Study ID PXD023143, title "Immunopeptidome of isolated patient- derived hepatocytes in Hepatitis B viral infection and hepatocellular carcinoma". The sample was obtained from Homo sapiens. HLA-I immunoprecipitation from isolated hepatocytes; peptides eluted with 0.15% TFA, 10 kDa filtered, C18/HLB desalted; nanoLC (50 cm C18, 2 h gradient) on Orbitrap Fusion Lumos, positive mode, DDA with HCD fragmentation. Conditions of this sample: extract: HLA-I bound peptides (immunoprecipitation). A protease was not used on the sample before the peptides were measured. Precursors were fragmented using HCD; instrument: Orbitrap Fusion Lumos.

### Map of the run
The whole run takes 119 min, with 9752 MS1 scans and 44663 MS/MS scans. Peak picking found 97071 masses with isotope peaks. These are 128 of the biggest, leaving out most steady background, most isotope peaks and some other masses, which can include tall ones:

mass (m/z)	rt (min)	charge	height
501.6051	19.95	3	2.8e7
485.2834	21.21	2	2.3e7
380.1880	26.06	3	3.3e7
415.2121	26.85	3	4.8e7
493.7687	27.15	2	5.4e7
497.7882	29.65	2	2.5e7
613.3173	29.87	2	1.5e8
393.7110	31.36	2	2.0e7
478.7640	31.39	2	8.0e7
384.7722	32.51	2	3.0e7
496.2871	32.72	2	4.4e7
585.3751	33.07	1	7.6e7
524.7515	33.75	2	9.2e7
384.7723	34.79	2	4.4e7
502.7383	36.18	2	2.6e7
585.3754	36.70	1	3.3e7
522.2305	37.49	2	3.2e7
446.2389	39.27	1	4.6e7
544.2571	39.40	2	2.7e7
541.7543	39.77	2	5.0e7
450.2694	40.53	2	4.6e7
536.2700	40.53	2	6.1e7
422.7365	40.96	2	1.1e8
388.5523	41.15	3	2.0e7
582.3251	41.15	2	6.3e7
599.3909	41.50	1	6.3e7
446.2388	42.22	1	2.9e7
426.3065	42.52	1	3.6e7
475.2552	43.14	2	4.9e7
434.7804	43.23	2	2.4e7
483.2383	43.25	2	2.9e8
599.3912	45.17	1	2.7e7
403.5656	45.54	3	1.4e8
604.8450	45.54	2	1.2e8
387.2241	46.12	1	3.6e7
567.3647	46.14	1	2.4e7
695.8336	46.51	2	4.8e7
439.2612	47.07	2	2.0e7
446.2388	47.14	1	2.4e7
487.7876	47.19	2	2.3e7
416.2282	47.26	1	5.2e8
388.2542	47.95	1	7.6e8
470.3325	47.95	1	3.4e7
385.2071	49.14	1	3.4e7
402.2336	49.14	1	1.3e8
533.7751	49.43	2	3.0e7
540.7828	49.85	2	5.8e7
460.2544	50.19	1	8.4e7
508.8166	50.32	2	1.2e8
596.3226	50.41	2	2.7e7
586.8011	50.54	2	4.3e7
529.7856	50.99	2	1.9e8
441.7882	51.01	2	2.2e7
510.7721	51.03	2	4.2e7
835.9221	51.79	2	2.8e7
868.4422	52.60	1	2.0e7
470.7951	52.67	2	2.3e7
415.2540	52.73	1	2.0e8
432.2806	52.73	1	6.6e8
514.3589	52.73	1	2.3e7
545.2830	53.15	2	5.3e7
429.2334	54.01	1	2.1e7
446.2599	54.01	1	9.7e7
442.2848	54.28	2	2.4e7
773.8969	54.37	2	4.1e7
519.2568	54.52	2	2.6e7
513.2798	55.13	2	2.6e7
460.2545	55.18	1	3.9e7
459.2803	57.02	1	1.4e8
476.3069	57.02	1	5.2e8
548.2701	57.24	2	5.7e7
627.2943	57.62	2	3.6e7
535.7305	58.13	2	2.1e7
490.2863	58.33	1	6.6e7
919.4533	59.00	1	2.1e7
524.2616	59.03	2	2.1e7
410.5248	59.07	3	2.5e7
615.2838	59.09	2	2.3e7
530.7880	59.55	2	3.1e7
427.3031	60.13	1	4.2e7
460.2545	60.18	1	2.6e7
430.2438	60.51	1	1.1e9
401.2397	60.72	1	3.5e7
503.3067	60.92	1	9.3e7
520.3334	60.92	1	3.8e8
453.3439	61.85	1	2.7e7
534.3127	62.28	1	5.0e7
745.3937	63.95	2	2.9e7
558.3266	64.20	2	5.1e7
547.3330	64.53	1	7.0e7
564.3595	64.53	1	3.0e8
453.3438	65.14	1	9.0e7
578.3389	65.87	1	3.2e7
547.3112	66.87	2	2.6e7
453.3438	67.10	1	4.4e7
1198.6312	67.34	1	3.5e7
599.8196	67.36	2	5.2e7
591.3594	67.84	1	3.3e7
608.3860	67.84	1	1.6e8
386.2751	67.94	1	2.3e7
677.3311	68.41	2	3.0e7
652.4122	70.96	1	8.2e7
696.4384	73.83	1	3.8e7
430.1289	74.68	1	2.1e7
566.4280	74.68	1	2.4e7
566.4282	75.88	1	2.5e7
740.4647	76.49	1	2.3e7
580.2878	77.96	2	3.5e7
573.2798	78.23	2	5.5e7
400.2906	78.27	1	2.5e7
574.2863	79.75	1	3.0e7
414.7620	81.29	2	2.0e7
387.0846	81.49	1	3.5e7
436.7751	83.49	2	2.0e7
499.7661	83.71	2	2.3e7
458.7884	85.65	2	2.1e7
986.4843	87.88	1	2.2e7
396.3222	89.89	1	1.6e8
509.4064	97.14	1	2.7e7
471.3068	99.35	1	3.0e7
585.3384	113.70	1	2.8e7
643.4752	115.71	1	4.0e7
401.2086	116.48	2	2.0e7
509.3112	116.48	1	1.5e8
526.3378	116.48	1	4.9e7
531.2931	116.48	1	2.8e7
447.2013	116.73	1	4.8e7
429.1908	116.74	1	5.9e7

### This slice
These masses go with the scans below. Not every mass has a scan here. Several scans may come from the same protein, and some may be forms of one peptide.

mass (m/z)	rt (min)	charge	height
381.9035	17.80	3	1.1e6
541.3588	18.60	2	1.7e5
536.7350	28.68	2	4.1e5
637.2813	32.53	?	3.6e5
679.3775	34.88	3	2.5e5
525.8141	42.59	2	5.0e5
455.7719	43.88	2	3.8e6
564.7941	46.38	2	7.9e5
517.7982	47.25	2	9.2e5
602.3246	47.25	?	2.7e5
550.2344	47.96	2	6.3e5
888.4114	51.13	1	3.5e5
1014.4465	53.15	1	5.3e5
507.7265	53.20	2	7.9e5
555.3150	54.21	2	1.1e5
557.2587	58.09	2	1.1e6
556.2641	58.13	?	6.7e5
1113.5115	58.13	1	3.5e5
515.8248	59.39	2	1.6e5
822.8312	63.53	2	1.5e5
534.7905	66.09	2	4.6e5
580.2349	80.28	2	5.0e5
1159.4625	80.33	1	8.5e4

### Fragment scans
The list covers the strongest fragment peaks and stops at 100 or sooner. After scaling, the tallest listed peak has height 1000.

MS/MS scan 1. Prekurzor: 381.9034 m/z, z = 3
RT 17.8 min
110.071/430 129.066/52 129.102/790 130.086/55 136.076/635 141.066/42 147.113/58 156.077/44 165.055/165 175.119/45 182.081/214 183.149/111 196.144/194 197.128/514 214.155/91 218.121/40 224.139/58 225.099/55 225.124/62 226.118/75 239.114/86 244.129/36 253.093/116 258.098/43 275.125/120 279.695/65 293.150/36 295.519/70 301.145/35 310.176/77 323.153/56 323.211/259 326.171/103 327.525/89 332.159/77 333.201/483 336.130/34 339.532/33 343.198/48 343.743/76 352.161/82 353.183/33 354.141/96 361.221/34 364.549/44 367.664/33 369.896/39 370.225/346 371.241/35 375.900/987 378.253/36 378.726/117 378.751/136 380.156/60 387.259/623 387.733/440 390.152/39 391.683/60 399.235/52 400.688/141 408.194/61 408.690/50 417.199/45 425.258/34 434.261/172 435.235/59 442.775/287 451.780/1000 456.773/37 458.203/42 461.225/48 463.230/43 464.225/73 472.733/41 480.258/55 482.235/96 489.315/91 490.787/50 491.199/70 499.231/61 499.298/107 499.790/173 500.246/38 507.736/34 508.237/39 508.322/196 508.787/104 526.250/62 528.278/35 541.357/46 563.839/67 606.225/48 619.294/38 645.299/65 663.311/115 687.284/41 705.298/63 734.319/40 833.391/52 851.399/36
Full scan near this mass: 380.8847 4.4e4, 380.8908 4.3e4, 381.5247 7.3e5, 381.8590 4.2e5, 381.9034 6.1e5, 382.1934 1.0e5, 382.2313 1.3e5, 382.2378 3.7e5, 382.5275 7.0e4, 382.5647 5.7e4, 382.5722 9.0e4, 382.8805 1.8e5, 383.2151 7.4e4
Ions assigned:
- y1 +K, 147.113
- y4^2+ +VRR, 279.695
- y5^2+ +K, 343.743
- y6^2+ +S, 387.259
- y7^2+ +E, 451.780
- y8^2+ +L, 508.322
- b6^2+, 343.198
- b8^2+ +RR, 499.298
- y1-H2O, 129.102
- y1-NH3, 130.086
- y4-NH3, 541.357
- y6-H2O^2+, 378.253
- y7-H2O^2+, 442.775
- b2-H2O, 224.139
- b2-NH3, 225.124
- b3-H2O, 353.183
- b8-NH3^2+, 490.787
- a2, 214.155
- p-H2O^3+, 375.900
Putative IDs:
1) QLESKVRRK (prob. 0.99)
Probable co-eluting peptide: KVDHHTDKY, charge 3, m/z 381.52; its peaks: y1 182.081, y2 310.176, b4 480.258, y4 526.250, y5 663.311, b7 833.391

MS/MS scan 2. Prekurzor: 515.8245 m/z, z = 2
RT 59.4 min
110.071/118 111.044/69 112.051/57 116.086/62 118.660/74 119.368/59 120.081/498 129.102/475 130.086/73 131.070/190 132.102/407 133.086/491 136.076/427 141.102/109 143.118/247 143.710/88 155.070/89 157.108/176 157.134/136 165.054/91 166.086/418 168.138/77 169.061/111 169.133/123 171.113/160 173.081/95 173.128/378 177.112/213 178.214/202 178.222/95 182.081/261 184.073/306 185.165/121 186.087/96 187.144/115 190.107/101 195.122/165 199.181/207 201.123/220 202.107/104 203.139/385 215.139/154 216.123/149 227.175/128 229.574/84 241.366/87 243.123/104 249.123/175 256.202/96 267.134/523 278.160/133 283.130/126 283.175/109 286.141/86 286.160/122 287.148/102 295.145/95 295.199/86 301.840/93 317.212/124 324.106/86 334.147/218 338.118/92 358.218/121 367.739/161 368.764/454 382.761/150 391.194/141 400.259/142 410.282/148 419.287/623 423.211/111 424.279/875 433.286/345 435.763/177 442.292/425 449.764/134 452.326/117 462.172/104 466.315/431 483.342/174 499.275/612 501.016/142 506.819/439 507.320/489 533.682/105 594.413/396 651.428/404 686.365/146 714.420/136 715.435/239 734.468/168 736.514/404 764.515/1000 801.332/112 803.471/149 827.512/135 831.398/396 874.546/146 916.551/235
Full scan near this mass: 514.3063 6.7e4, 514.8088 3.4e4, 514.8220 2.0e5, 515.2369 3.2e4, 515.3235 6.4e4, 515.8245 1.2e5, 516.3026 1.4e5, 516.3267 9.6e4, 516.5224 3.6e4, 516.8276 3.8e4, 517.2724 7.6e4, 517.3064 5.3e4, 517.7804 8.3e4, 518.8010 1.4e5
Ions assigned:
- y1 +F, 166.086
- y2 +T, 267.134
- y5^2+ +KGL, 283.175
- y8 +PVL, 874.546
- b4, 466.315
- b5 +K, 594.413
- b6 +G, 651.428
- b7 +L, 764.515
- b7^2+, 382.761
- b8^2+ +T, 433.286
- y2-H2O, 249.123
- b6-H2O^2+, 317.212
- b8-H2O^2+, 424.279
- p-H2O^2+, 506.819
- KGLT internal, 400.259
- immonium F, 120.081
- p-H2O^2+ 13C, 507.320
Putative IDs:
1) RPVLKGLTF (prob. 0.99)

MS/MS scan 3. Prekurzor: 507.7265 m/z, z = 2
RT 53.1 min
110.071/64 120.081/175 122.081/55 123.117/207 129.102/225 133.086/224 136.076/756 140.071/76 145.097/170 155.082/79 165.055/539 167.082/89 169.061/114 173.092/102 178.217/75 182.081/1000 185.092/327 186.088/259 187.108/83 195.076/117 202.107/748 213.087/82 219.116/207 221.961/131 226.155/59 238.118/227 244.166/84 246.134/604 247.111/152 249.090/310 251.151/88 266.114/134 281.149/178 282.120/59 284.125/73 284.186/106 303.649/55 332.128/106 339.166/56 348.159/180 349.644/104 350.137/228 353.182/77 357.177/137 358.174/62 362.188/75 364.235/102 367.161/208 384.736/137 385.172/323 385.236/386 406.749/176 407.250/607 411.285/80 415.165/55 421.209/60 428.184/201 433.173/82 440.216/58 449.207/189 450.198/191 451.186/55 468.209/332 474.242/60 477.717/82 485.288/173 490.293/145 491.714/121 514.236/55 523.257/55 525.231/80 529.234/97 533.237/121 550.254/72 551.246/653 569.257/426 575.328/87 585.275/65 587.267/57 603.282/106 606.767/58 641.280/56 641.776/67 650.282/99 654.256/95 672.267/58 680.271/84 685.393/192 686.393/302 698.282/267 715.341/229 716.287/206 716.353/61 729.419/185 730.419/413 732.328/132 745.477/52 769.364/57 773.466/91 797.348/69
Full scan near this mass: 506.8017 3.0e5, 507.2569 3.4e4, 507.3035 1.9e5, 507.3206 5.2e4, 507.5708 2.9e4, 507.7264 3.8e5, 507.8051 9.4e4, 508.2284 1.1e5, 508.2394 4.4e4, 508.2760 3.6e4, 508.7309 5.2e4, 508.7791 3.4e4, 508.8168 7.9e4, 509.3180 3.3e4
Ions assigned:
- y1 +Y, 182.081
- y2 +V, 281.149
- y3 +M(+15.99), 428.184
- y4 +T, 529.234
- b2 +(-17.03)-QT, 213.087
- b3 +A, 284.125
- b4 +T, 385.172
- b6 +TT, 587.267
- b2-H2O, 195.076
- b3-H2O, 266.114
- b4-H2O, 367.161
- b5-H2O, 468.209
- b6-H2O, 569.257
- b7-H2O, 716.287
- a2, 185.092
- a4, 357.177
- TTM(+15.99)-H2O internal, 332.128
- TM(+15.99)V internal, 348.159
- TTM(+15.99) internal, 350.137
- TTM(+15.99)V internal, 449.207
- TTTM(+15.99) internal, 451.186
- immonium Y, 136.076
Putative IDs:
1) (-17.03)-QTATTTM(+15.99)VY (prob. 0.99)

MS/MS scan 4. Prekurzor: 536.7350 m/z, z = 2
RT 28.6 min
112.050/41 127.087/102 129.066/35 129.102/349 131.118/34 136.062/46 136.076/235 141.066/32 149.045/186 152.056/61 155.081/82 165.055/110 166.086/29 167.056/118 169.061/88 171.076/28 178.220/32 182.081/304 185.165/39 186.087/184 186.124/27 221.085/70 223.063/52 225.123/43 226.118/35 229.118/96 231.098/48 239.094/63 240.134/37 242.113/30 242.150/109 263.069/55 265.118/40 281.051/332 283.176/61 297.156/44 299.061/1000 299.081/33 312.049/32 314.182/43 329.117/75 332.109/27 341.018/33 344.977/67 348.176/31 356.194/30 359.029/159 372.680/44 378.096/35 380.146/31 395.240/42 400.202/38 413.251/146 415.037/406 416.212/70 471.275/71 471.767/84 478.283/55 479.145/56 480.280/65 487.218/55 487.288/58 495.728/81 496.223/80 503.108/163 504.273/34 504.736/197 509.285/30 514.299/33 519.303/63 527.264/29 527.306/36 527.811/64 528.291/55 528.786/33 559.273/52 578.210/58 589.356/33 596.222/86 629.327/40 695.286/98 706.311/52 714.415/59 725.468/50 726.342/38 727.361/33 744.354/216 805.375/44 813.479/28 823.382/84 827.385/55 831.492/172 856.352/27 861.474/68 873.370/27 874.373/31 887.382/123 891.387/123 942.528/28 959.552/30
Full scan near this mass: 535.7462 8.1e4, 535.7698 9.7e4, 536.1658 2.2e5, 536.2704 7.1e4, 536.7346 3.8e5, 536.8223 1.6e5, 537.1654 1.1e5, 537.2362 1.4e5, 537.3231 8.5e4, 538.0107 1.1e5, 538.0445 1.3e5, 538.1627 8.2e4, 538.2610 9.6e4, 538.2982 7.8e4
Ions assigned:
- y1 +Y, 182.081
- y2 +M(+15.99), 329.117
- y7, 887.382
- b2 +GQ, 186.087
- b3 +K, 314.182
- b4 +V, 413.251
- b5 +T, 514.299
- b6 +D, 629.327
- b7 +D, 744.354
- b7^2+, 372.680
- b8 +M(+15.99), 891.387
- y2-CH4SO, 265.118
- y3-CH4SO, 380.146
- y5-CH4SO, 596.222
- y6-CH4SO, 695.286
- y7-CH4SO, 823.382
- b2-NH3, 169.061
- b3-NH3, 297.156
- b4-H2O, 395.240
- b7-H2O, 726.342
- b8-CH4SO, 827.385
- b8-H2O, 873.370
- p-CH4SO^2+, 504.736
- TDD internal, 332.109
- DDM(+15.99) internal, 378.096
- TDDM(+15.99) internal, 479.145
- immonium Y, 136.076
Putative IDs:
1) GQKVTDDM(+15.99)Y (prob. 0.99)

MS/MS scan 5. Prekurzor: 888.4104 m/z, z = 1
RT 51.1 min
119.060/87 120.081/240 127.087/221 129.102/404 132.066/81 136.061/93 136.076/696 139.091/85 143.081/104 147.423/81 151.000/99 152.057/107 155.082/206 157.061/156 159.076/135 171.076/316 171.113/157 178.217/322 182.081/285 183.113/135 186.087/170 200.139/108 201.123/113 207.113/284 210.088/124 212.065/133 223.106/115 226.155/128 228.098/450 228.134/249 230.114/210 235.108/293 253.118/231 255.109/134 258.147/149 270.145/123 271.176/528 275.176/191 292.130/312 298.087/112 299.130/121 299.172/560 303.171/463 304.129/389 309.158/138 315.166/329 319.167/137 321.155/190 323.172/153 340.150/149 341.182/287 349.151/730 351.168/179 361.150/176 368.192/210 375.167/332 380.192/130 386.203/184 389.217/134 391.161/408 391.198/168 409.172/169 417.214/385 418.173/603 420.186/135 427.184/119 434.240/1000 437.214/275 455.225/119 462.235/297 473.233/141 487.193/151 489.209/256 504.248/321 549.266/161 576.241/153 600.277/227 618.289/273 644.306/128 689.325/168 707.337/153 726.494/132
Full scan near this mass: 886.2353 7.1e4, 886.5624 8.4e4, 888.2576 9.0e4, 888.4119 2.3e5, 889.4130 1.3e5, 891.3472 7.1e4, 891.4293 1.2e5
Ions assigned:
- y1 +Y, 182.081
- y2 +A, 253.118
- y3 +S, 340.150
- y4 +S, 427.184
- b2 +YA, 235.108
- b3 +G, 292.130
- b4 +G, 349.151
- b5 +L, 462.235
- b6 +S, 549.266
- b8 +SA, 707.337
- y4-H2O, 409.172
- b7-H2O, 618.289
- b8-H2O, 689.325
- a2, 207.113
- a4, 321.155
- a5, 434.240
- AGG internal, 186.087
- GGL internal, 228.134
- GLS internal, 258.147
- AGGL internal, 299.172
- GGLS internal, 315.166
- immonium Y, 136.076
Putative IDs:
1) YAGGLSSAY (prob. 0.99)

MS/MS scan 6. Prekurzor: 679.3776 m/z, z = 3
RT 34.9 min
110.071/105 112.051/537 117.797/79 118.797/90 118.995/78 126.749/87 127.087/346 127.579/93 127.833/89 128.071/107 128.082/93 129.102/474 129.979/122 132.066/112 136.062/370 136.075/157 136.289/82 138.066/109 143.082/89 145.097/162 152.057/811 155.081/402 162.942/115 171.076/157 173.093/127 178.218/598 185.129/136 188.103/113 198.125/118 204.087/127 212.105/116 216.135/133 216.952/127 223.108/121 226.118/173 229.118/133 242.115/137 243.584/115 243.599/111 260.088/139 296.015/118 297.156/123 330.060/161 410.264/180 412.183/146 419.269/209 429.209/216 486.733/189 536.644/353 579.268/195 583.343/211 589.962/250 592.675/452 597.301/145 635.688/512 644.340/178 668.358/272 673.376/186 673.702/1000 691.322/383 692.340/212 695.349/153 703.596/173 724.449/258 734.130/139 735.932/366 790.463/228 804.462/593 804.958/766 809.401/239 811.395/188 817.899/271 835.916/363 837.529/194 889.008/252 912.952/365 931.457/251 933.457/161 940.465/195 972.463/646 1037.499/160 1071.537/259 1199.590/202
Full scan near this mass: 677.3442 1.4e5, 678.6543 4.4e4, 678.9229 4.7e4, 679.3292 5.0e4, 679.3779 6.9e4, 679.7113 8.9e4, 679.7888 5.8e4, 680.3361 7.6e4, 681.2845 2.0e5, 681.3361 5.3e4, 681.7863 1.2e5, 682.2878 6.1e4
Ions assigned:
- y4, 429.209
- y7 +SRH, 809.401
- y8 +Y, 972.463
- y8^2+, 486.733
- y9 +V, 1071.537
- y10 +Q, 1199.590
- b6, 724.449
- b7 +I, 837.529
- b7^2+, 419.269
- b12^2+, 735.932
- b13^2+ +H, 804.462
- y4-NH3, 412.183
- b7-H2O^2+, 410.264
- p-H2O^3+, 673.376
- p-NH3^3+, 673.702
- immonium H, 110.071
- immonium Y, 136.075
- b13^2+ 13C, 804.958
Putative IDs:
1) IQRTPKIQVYSRHPAEN-(-0.98) (prob. 0.90)

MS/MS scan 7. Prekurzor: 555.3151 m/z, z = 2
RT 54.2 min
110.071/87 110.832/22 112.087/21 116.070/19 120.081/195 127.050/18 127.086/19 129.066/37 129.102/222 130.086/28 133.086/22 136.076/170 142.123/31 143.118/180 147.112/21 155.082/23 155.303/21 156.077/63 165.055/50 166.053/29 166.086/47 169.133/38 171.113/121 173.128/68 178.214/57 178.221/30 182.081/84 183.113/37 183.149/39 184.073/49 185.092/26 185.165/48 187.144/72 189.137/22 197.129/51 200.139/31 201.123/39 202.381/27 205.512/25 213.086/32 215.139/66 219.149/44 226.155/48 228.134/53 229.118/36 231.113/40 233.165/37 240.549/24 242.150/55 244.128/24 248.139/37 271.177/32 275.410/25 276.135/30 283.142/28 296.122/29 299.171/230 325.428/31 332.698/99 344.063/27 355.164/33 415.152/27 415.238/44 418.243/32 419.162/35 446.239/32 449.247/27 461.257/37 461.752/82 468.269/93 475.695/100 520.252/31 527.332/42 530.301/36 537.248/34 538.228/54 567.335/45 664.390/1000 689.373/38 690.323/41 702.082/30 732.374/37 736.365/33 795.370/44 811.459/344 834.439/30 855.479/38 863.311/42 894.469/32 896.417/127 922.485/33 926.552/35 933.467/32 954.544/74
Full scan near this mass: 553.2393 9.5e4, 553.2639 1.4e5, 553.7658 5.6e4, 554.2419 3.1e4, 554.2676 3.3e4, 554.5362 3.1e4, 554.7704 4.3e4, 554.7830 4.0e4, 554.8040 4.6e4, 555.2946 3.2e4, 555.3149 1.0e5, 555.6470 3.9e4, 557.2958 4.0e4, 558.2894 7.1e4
Ions assigned:
- y1 +H, 156.077
- y4 +GRV, 468.269
- y5 +V, 567.335
- y6 +P, 664.390
- y6^2+, 332.698
- y7 +F, 811.459
- b2 +GL, 171.113
- b3 +Q, 299.171
- b4 +F, 446.239
- b8, 855.479
- b9 +V, 954.544
- y8-NH3, 922.485
- y8-NH3^2+, 461.752
- a2, 143.118
- a3, 271.177
- a4, 418.243
- a9, 926.552
- PV-CO internal, 169.133
- PV internal, 197.129
- LQ internal, 242.150
- QF-CO internal, 248.139
- QF internal, 276.135
- immonium H, 110.071
- immonium R-NH3, 112.087
- immonium F, 120.081
Putative IDs:
1) GLQFPVGRVH (prob. 0.99)

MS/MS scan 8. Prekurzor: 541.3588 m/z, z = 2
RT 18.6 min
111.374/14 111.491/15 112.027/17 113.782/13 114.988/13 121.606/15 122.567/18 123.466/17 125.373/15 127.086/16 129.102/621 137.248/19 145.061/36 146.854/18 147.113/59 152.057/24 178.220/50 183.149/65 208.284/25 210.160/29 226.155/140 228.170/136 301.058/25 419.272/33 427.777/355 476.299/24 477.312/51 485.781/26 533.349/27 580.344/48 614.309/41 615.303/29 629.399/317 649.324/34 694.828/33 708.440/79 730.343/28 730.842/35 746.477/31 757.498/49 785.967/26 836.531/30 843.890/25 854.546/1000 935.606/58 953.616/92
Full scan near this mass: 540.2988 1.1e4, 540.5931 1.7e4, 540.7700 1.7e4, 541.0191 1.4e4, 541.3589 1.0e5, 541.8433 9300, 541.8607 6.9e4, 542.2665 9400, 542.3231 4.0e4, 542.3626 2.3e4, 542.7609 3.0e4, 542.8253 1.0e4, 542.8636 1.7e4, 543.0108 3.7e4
Ions assigned:
- y1 +K, 147.113
- y6, 629.399
- y7 +K, 757.498
- y8 +P, 854.546
- y8^2+, 427.777
- y9 +V, 953.616
- y9^2+, 477.312
- b2 +KV, 228.170
- b7, 708.440
- b9 +VK, 935.606
- y1-H2O, 129.102
- y8-H2O, 836.531
- b2-H2O, 210.160
- b5-NH3, 533.349
- PK internal, 226.155
- PKPTGV internal, 580.344
Putative IDs:
1) KVPKPTGVKK (prob. 0.99)

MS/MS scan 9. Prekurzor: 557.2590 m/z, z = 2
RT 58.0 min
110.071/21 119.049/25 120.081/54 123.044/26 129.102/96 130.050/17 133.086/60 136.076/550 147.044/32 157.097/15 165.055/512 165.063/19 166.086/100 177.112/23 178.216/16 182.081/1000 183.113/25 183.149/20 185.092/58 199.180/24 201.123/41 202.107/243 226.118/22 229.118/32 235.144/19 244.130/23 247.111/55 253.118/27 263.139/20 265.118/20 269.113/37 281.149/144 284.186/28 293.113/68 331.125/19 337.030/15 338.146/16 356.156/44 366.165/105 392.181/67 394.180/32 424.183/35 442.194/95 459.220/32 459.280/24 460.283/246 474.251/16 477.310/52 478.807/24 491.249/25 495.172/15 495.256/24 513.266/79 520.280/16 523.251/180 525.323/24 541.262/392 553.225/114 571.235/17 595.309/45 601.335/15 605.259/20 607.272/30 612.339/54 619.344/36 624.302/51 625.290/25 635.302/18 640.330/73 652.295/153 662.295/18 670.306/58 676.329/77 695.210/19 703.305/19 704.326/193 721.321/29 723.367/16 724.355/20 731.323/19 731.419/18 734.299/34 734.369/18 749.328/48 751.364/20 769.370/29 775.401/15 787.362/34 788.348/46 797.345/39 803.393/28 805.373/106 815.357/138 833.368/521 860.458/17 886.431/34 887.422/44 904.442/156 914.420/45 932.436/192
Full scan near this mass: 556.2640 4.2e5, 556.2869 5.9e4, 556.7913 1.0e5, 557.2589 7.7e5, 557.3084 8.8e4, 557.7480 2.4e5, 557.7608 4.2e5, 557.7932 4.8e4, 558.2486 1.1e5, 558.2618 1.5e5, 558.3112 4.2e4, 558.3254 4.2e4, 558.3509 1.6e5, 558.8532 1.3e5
Ions assigned:
- y1 +Y, 182.081
- y2 +V, 281.149
- b4, 442.194
- b5 +V, 541.262
- b6 +Y, 704.326
- b7 +E, 833.368
- b8 +V, 932.436
- y2-H2O, 263.139
- y3-H2O, 392.181
- b4-H2O, 424.183
- b5-H2O, 523.251
- b7-H2O, 815.357
- b8-H2O, 914.420
- a5, 513.266
- a6, 676.329
- a7, 805.373
- a8, 904.442
- EV-CO internal, 201.123
- EV internal, 229.118
- DK internal, 244.130
- YE-CO internal, 265.118
- YE internal, 293.113
- VYEV internal, 491.249
- KVYE internal, 520.280
- immonium Y, 136.076
Putative IDs:
1) (-17.03)-QSDKVYEVY (prob. 0.99)
Probable co-eluting peptide: VM(+15.99)FPGNSPSY, charge 2, m/z 557.75; its peaks: b2 247.111, y2 269.113, y3 366.165, b3 394.180, b6 662.295, b7 749.328

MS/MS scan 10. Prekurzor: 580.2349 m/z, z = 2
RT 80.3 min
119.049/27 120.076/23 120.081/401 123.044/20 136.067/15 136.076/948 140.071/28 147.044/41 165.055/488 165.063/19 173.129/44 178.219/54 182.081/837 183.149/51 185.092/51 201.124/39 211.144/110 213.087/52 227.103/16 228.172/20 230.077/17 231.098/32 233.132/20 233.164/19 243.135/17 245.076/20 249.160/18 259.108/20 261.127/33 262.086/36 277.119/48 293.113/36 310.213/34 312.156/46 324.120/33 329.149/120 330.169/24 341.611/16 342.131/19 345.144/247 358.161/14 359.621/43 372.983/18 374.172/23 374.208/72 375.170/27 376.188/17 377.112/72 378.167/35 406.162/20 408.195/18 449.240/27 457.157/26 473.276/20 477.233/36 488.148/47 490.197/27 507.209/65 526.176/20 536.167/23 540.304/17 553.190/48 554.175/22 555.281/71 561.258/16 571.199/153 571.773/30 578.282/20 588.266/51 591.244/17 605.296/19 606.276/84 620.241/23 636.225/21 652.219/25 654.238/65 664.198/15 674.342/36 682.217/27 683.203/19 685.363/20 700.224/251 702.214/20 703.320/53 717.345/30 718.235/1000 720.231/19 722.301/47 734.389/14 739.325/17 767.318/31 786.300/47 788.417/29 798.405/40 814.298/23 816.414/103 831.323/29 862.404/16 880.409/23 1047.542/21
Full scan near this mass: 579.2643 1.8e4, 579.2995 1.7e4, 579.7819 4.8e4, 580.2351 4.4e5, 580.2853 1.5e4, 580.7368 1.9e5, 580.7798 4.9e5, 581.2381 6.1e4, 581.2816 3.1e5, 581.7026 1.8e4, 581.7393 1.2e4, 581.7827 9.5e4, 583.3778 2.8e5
Ions assigned:
- y1 +Y, 182.081
- y2 +F, 329.149
- b2 +(-17.03)-QT, 213.087
- b3 +E, 342.131
- b4 +D, 457.157
- b5 +N, 571.199
- b6 +M(+15.99), 718.235
- b7 +L, 831.323
- b3-H2O, 324.120
- b5-H2O, 553.190
- b5-NH3, 554.175
- b6-CH4SO, 654.238
- b6-H2O, 700.224
- b7-CH4SO, 767.318
- b7-NH3, 814.298
- a2, 185.092
- DN internal, 230.077
- TE internal, 231.098
- M(+15.99)L-CO internal, 233.132
- ED internal, 245.076
- M(+15.99)L internal, 261.127
- NM(+15.99) internal, 262.086
- NM(+15.99)L internal, 375.170
- DNM(+15.99) internal, 377.112
- M(+15.99)LF internal, 408.195
- DNM(+15.99)L internal, 490.197
- immonium F, 120.081
- immonium Y, 136.076
Putative IDs:
1) (-17.03)-QTEDNM(+15.99)LFY (prob. 0.99)

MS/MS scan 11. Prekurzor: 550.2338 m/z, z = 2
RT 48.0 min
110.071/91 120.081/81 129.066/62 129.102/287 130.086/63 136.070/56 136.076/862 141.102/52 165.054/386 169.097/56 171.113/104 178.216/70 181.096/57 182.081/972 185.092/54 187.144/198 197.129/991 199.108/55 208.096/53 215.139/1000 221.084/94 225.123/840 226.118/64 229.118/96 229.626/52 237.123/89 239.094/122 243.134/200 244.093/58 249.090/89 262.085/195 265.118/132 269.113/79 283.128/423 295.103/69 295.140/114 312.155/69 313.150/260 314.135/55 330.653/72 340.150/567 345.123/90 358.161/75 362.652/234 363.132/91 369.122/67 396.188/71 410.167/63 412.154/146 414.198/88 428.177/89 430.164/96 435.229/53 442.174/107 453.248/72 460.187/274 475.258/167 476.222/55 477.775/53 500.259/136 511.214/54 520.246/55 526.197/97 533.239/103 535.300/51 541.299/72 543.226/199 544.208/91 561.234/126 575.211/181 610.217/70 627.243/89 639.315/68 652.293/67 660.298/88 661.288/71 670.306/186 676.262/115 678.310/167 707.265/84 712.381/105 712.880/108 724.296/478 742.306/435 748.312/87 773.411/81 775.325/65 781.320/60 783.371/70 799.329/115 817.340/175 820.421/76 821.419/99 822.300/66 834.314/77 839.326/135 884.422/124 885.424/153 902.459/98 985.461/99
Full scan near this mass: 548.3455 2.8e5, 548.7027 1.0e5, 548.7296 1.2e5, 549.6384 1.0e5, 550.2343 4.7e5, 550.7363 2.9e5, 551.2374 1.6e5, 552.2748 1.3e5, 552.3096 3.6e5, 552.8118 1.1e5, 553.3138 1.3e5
Ions assigned:
- y1 +Y, 182.081
- y2 +T, 283.128
- y3 +M(+15.99), 430.164
- y4 +N, 544.208
- y6 +PT, 742.306
- b2 +EL, 243.134
- b3 +D, 358.161
- b6 +PTN, 670.306
- b7 +M(+15.99), 817.340
- y2-H2O, 265.118
- y3-H2O, 412.154
- y4-H2O, 526.197
- y5-H2O, 627.243
- y6-CH4SO, 678.310
- y6-H2O, 724.296
- y7-H2O, 839.326
- b2-H2O, 225.123
- b3-H2O, 340.150
- b6-H2O, 652.293
- b7-H2O, 799.329
- a2, 215.139
- PT-CO internal, 171.113
- PT-H2O internal, 181.096
- PT internal, 199.108
- LD internal, 229.118
- M(+15.99)T internal, 249.090
- NM(+15.99) internal, 262.085
- PTN-H2O internal, 295.140
- PTN internal, 313.150
- DPT internal, 314.135
- TNM(+15.99)-H2O internal, 345.123
- TNM(+15.99) internal, 363.132
- DPTN internal, 428.177
- PTNM(+15.99) internal, 460.187
- PTNM(+15.99)T internal, 561.234
- immonium Y, 136.076
Putative IDs:
1) ELDPTNM(+15.99)TY (prob. 0.99)

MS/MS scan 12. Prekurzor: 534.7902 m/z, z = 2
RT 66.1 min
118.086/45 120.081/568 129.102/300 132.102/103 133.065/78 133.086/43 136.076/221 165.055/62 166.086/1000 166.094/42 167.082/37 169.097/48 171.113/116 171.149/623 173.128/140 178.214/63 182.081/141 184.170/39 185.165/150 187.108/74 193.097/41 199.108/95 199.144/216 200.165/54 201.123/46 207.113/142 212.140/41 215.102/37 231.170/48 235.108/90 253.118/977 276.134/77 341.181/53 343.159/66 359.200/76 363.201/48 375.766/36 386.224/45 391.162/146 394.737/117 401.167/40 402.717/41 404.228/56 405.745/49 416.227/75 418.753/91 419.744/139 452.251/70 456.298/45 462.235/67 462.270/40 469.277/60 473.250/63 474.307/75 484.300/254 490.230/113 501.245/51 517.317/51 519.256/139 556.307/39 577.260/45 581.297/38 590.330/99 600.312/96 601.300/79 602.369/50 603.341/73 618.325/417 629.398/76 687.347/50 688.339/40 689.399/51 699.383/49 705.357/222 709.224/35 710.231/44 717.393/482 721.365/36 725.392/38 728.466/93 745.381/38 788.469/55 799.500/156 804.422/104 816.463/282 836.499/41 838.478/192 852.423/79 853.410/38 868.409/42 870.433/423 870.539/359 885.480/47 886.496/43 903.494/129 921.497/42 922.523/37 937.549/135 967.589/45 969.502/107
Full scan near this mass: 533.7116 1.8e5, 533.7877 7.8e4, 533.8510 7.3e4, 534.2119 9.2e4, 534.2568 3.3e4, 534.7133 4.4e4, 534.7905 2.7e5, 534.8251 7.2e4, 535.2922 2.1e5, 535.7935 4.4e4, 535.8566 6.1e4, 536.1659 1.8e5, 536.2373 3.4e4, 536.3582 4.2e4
Ions assigned:
- y1 +F, 166.086
- y2 +S, 253.118
- y7, 870.433
- y8 +V, 969.502
- b2 +VV, 199.144
- b4 +KF, 474.307
- b5 +Q, 602.369
- b6 +D, 717.393
- b6^2+, 359.200
- b7 +V, 816.463
- b8 +S, 903.494
- b8^2+, 452.251
- y2-H2O, 235.108
- y5-H2O, 577.260
- y7-H2O, 852.423
- y7-NH3, 853.410
- b4-H2O, 456.298
- b6-H2O, 699.383
- b8-H2O, 885.480
- a2, 171.149
- a6, 689.399
- a7, 788.469
- VS-H2O internal, 169.097
- VS internal, 187.108
- DV internal, 215.102
- FQ internal, 276.134
- QDV internal, 343.159
- FQD internal, 391.162
- KFQ internal, 404.228
- FQDV internal, 490.230
- KFQD internal, 519.256
- immonium F, 120.081
Putative IDs:
1) VVKFQDVSF (prob. 0.95)

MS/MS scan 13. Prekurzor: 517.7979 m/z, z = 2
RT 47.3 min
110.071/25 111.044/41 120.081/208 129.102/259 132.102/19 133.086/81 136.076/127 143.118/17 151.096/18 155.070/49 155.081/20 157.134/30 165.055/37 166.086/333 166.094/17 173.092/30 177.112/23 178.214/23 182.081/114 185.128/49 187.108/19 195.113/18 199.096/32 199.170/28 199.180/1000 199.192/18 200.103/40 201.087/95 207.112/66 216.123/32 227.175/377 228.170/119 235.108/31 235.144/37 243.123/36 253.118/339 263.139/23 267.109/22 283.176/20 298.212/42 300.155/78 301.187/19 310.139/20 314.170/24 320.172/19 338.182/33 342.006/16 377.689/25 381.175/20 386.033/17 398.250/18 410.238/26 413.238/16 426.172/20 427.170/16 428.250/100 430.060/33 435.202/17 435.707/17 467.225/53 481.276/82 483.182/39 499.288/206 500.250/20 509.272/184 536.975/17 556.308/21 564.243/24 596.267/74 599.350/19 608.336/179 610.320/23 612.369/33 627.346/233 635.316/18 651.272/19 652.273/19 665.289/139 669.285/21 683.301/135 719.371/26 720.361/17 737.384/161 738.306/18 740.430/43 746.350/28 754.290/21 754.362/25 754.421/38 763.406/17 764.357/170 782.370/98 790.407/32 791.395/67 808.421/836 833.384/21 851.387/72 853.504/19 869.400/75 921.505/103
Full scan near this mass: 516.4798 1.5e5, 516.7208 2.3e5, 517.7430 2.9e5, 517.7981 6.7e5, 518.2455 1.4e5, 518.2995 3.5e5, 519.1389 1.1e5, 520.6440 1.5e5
Ions assigned:
- y1 +Y, 182.081
- y2 +Q, 310.139
- y3 +A, 381.175
- y4 +K, 509.272
- y5 +V, 608.336
- y6 +E, 737.384
- y7 +A, 808.421
- y8 +I, 921.505
- b2 +II, 227.175
- b3 +A, 298.212
- y6-H2O, 719.371
- y6-NH3, 720.361
- y7-H2O, 790.407
- y7-NH3, 791.395
- a2, 199.180
- IA-CO internal, 157.134
- AE-CO internal, 173.092
- IA internal, 185.128
- AQ internal, 200.103
- AE internal, 201.087
- VK internal, 228.170
- AEV internal, 300.155
- IAE internal, 314.170
- IAEV internal, 413.238
- AEVK internal, 428.250
- immonium Y, 136.076
Putative IDs:
1) IIAEVKAQY (prob. 0.99)
Probable co-eluting peptide: LSHEESVSF, charge 2, m/z 517.74; its peaks: y1 166.086, y2 253.118, b3 338.182, b4 467.225, b5 596.267, b6 683.301, b7 782.370, b8 869.400

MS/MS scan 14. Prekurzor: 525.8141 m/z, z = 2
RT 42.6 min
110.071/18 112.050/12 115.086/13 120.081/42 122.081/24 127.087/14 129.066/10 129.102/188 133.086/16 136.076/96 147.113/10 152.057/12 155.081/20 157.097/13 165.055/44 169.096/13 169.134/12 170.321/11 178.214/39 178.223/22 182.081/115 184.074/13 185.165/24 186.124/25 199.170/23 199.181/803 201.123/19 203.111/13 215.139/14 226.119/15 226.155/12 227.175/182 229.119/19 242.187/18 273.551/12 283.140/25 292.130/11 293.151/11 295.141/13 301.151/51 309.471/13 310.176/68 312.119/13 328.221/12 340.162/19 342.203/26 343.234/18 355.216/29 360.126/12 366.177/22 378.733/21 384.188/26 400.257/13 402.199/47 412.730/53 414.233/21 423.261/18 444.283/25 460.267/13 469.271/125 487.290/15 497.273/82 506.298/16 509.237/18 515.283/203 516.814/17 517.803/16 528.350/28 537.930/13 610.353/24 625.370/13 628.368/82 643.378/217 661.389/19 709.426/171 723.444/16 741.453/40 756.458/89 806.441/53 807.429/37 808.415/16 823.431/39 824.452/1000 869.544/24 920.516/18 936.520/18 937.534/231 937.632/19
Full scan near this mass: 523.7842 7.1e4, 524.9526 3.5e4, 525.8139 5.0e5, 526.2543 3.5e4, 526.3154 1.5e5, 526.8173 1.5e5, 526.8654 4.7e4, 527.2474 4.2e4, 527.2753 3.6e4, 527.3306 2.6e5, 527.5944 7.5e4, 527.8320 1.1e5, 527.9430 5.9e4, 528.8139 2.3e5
Ions assigned:
- y1 +Y, 182.081
- y2 +K, 310.176
- y3 +L, 423.261
- y6 +GKT, 709.426
- y6^2+, 355.216
- y7 +D, 824.452
- y7^2+, 412.730
- y8 +I, 937.534
- y8^2+, 469.271
- b2 +II, 227.175
- b3 +D, 342.203
- b6 +GKT, 628.368
- b7 +L, 741.453
- b8 +K, 869.544
- y2-NH3, 293.151
- y4-H2O, 506.298
- y7-H2O, 806.441
- y7-NH3, 807.429
- y8-NH3, 920.516
- y8-H2O^2+, 460.267
- b6-H2O, 610.353
- b7-H2O, 723.444
- a2, 199.181
- p-H2O^2+, 516.814
- GK internal, 186.124
- ID-CO internal, 201.123
- TL internal, 215.139
- ID internal, 229.119
- LK internal, 242.187
- DGK internal, 301.151
- KTL internal, 343.234
- GKTL internal, 400.257
- DGKT internal, 402.199
- IDGK internal, 414.233
- immonium Y, 136.076
Putative IDs:
1) IIDGKTLKY (prob. 0.99)

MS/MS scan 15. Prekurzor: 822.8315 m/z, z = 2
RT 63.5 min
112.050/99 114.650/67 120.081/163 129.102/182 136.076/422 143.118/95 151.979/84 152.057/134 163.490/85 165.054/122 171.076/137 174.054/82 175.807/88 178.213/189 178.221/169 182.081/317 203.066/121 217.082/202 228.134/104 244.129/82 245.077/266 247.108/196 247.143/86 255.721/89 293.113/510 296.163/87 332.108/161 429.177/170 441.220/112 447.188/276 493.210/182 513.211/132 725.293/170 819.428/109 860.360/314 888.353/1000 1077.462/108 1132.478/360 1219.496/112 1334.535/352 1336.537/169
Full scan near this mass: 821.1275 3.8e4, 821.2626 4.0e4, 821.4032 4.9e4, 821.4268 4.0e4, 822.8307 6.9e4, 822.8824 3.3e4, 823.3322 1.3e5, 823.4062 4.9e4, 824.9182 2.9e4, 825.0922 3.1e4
Ions assigned:
- y1 +Y, 182.081
- b4, 513.211
- b6 +PD, 725.293
- b7 +Y, 888.353
- b8^2+ +P, 493.210
- b9 +F, 1132.478
- b10 +S, 1219.496
- b11 +D, 1334.535
- y2-H2O, 293.113
- a7, 860.360
- SD internal, 203.066
- DE-CO internal, 217.082
- DE internal, 245.077
- SDE internal, 332.108
- PFSD internal, 447.188
- immonium F, 120.081
- immonium Y, 136.076
Putative IDs:
1) LM(+15.99)DHPDYPFSDEY (prob. 0.99)

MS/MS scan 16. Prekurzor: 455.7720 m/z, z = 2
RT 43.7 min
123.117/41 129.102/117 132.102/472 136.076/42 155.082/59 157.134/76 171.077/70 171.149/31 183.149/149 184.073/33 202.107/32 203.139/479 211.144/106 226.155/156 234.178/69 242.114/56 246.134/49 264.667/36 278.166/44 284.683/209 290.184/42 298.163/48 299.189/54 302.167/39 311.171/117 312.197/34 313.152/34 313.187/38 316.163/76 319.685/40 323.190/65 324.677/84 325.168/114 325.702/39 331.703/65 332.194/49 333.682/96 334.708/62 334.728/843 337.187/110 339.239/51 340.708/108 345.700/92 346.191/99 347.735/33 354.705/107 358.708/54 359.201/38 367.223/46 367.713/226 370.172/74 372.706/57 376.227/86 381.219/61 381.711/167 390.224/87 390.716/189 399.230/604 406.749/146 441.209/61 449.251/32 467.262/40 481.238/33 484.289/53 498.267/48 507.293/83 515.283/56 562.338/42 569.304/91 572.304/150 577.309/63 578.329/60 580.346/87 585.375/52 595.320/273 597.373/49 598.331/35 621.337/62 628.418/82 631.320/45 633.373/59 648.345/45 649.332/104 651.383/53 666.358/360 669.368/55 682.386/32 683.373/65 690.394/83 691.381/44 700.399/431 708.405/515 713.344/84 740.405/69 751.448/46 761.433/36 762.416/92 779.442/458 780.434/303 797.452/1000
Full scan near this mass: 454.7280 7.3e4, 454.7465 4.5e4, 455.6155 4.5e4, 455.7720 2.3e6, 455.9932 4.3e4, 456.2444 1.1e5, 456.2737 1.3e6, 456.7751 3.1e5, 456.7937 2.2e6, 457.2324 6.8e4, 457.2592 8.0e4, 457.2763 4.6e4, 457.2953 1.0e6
Ions assigned:
- y1 +L, 132.102
- y2 +A, 203.139
- y5 +PSQ, 515.283
- y6 +G, 572.304
- y7 +K, 700.399
- y8 +P, 797.452
- y8^2+, 399.230
- b2 +LP, 211.144
- b3 +K, 339.239
- b6 +GPS, 580.346
- b7 +Q, 708.405
- b7^2+, 354.705
- b8 +A, 779.442
- b8^2+, 390.224
- y3-H2O, 313.187
- y7-H2O, 682.386
- y7-NH3, 683.373
- y8-NH3^2+, 390.716
- b6-H2O, 562.338
- b7-H2O, 690.394
- b7-NH3, 691.381
- b7-H2O^2+, 345.700
- b7-NH3^2+, 346.191
- b8-H2O, 761.433
- b8-NH3, 762.416
- b8-H2O^2+, 381.219
- b8-NH3^2+, 381.711
- a2, 183.149
- a8, 751.448
- GP internal, 155.082
- PK internal, 226.155
- GPS internal, 242.114
- PSQ internal, 313.152
- GPSQ internal, 370.172
- PKGPS internal, 467.262
- PKGPSQ internal, 595.320
Putative IDs:
1) LPKGPSQAL (prob. 0.99)

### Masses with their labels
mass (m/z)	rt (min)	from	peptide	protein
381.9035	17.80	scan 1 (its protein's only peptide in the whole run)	QLESKVRRK	NAA40 (rests on one peptide)
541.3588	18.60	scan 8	KVPKPTGVKK	CDC42BPB
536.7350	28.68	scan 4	GQKVTDDM(+15.99)Y	QRICH1
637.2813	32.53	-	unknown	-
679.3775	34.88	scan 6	IQRTPKIQVYSRHPAEN-(-0.98)	B2M
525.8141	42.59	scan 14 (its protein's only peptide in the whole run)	IIDGKTLKY	ATP8A1 (rests on one peptide)
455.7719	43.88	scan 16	LPKGPSQAL	LILRB5
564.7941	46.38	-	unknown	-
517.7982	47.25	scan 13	IIAEVKAQY	KRT8 (or a close relative)
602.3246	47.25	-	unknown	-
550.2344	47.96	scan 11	ELDPTNM(+15.99)TY	STIP1
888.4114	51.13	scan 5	YAGGLSSAY	KRT8 (or a close relative)
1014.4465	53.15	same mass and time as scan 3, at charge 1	(-17.03)-QTATTTM(+15.99)VY	QRICH1
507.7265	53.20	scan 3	(-17.03)-QTATTTM(+15.99)VY	QRICH1
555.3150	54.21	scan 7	GLQFPVGRVH	H2AJ (or a close relative)
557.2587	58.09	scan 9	(-17.03)-QSDKVYEVY	DPY19L4
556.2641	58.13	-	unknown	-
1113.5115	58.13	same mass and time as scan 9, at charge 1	(-17.03)-QSDKVYEVY	DPY19L4
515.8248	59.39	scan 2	RPVLKGLTF	TAP2
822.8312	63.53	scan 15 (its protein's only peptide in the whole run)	LM(+15.99)DHPDYPFSDEY	AKR1C4 (rests on one peptide)
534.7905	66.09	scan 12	VVKFQDVSF	TAP2
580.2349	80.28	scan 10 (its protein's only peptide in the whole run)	(-17.03)-QTEDNM(+15.99)LFY	RMC1 (rests on one peptide)
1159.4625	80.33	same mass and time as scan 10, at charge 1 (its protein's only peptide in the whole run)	(-17.03)-QTEDNM(+15.99)LFY	RMC1 (rests on one peptide)

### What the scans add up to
- Scans 2 and 12: 2 peptides of Antigen peptide transporter 2 (TAP2, Q03519). These scans cover residues 467-475 and 483-491 of its 686 residues.
- Scans 3 and 4: 2 peptides of Transcriptional regulator QRICH1 (QRICH1, Q2TAL8). These scans cover residues 47-55 and 680-688 of its 776 residues.
- Scans 5 and 13: 2 peptides of Keratin, type II cytoskeletal 8 (KRT8, P05787). These scans cover residues 259-267 and 419-427 of its 483 residues. 1 of the peptides could also come from a close relative.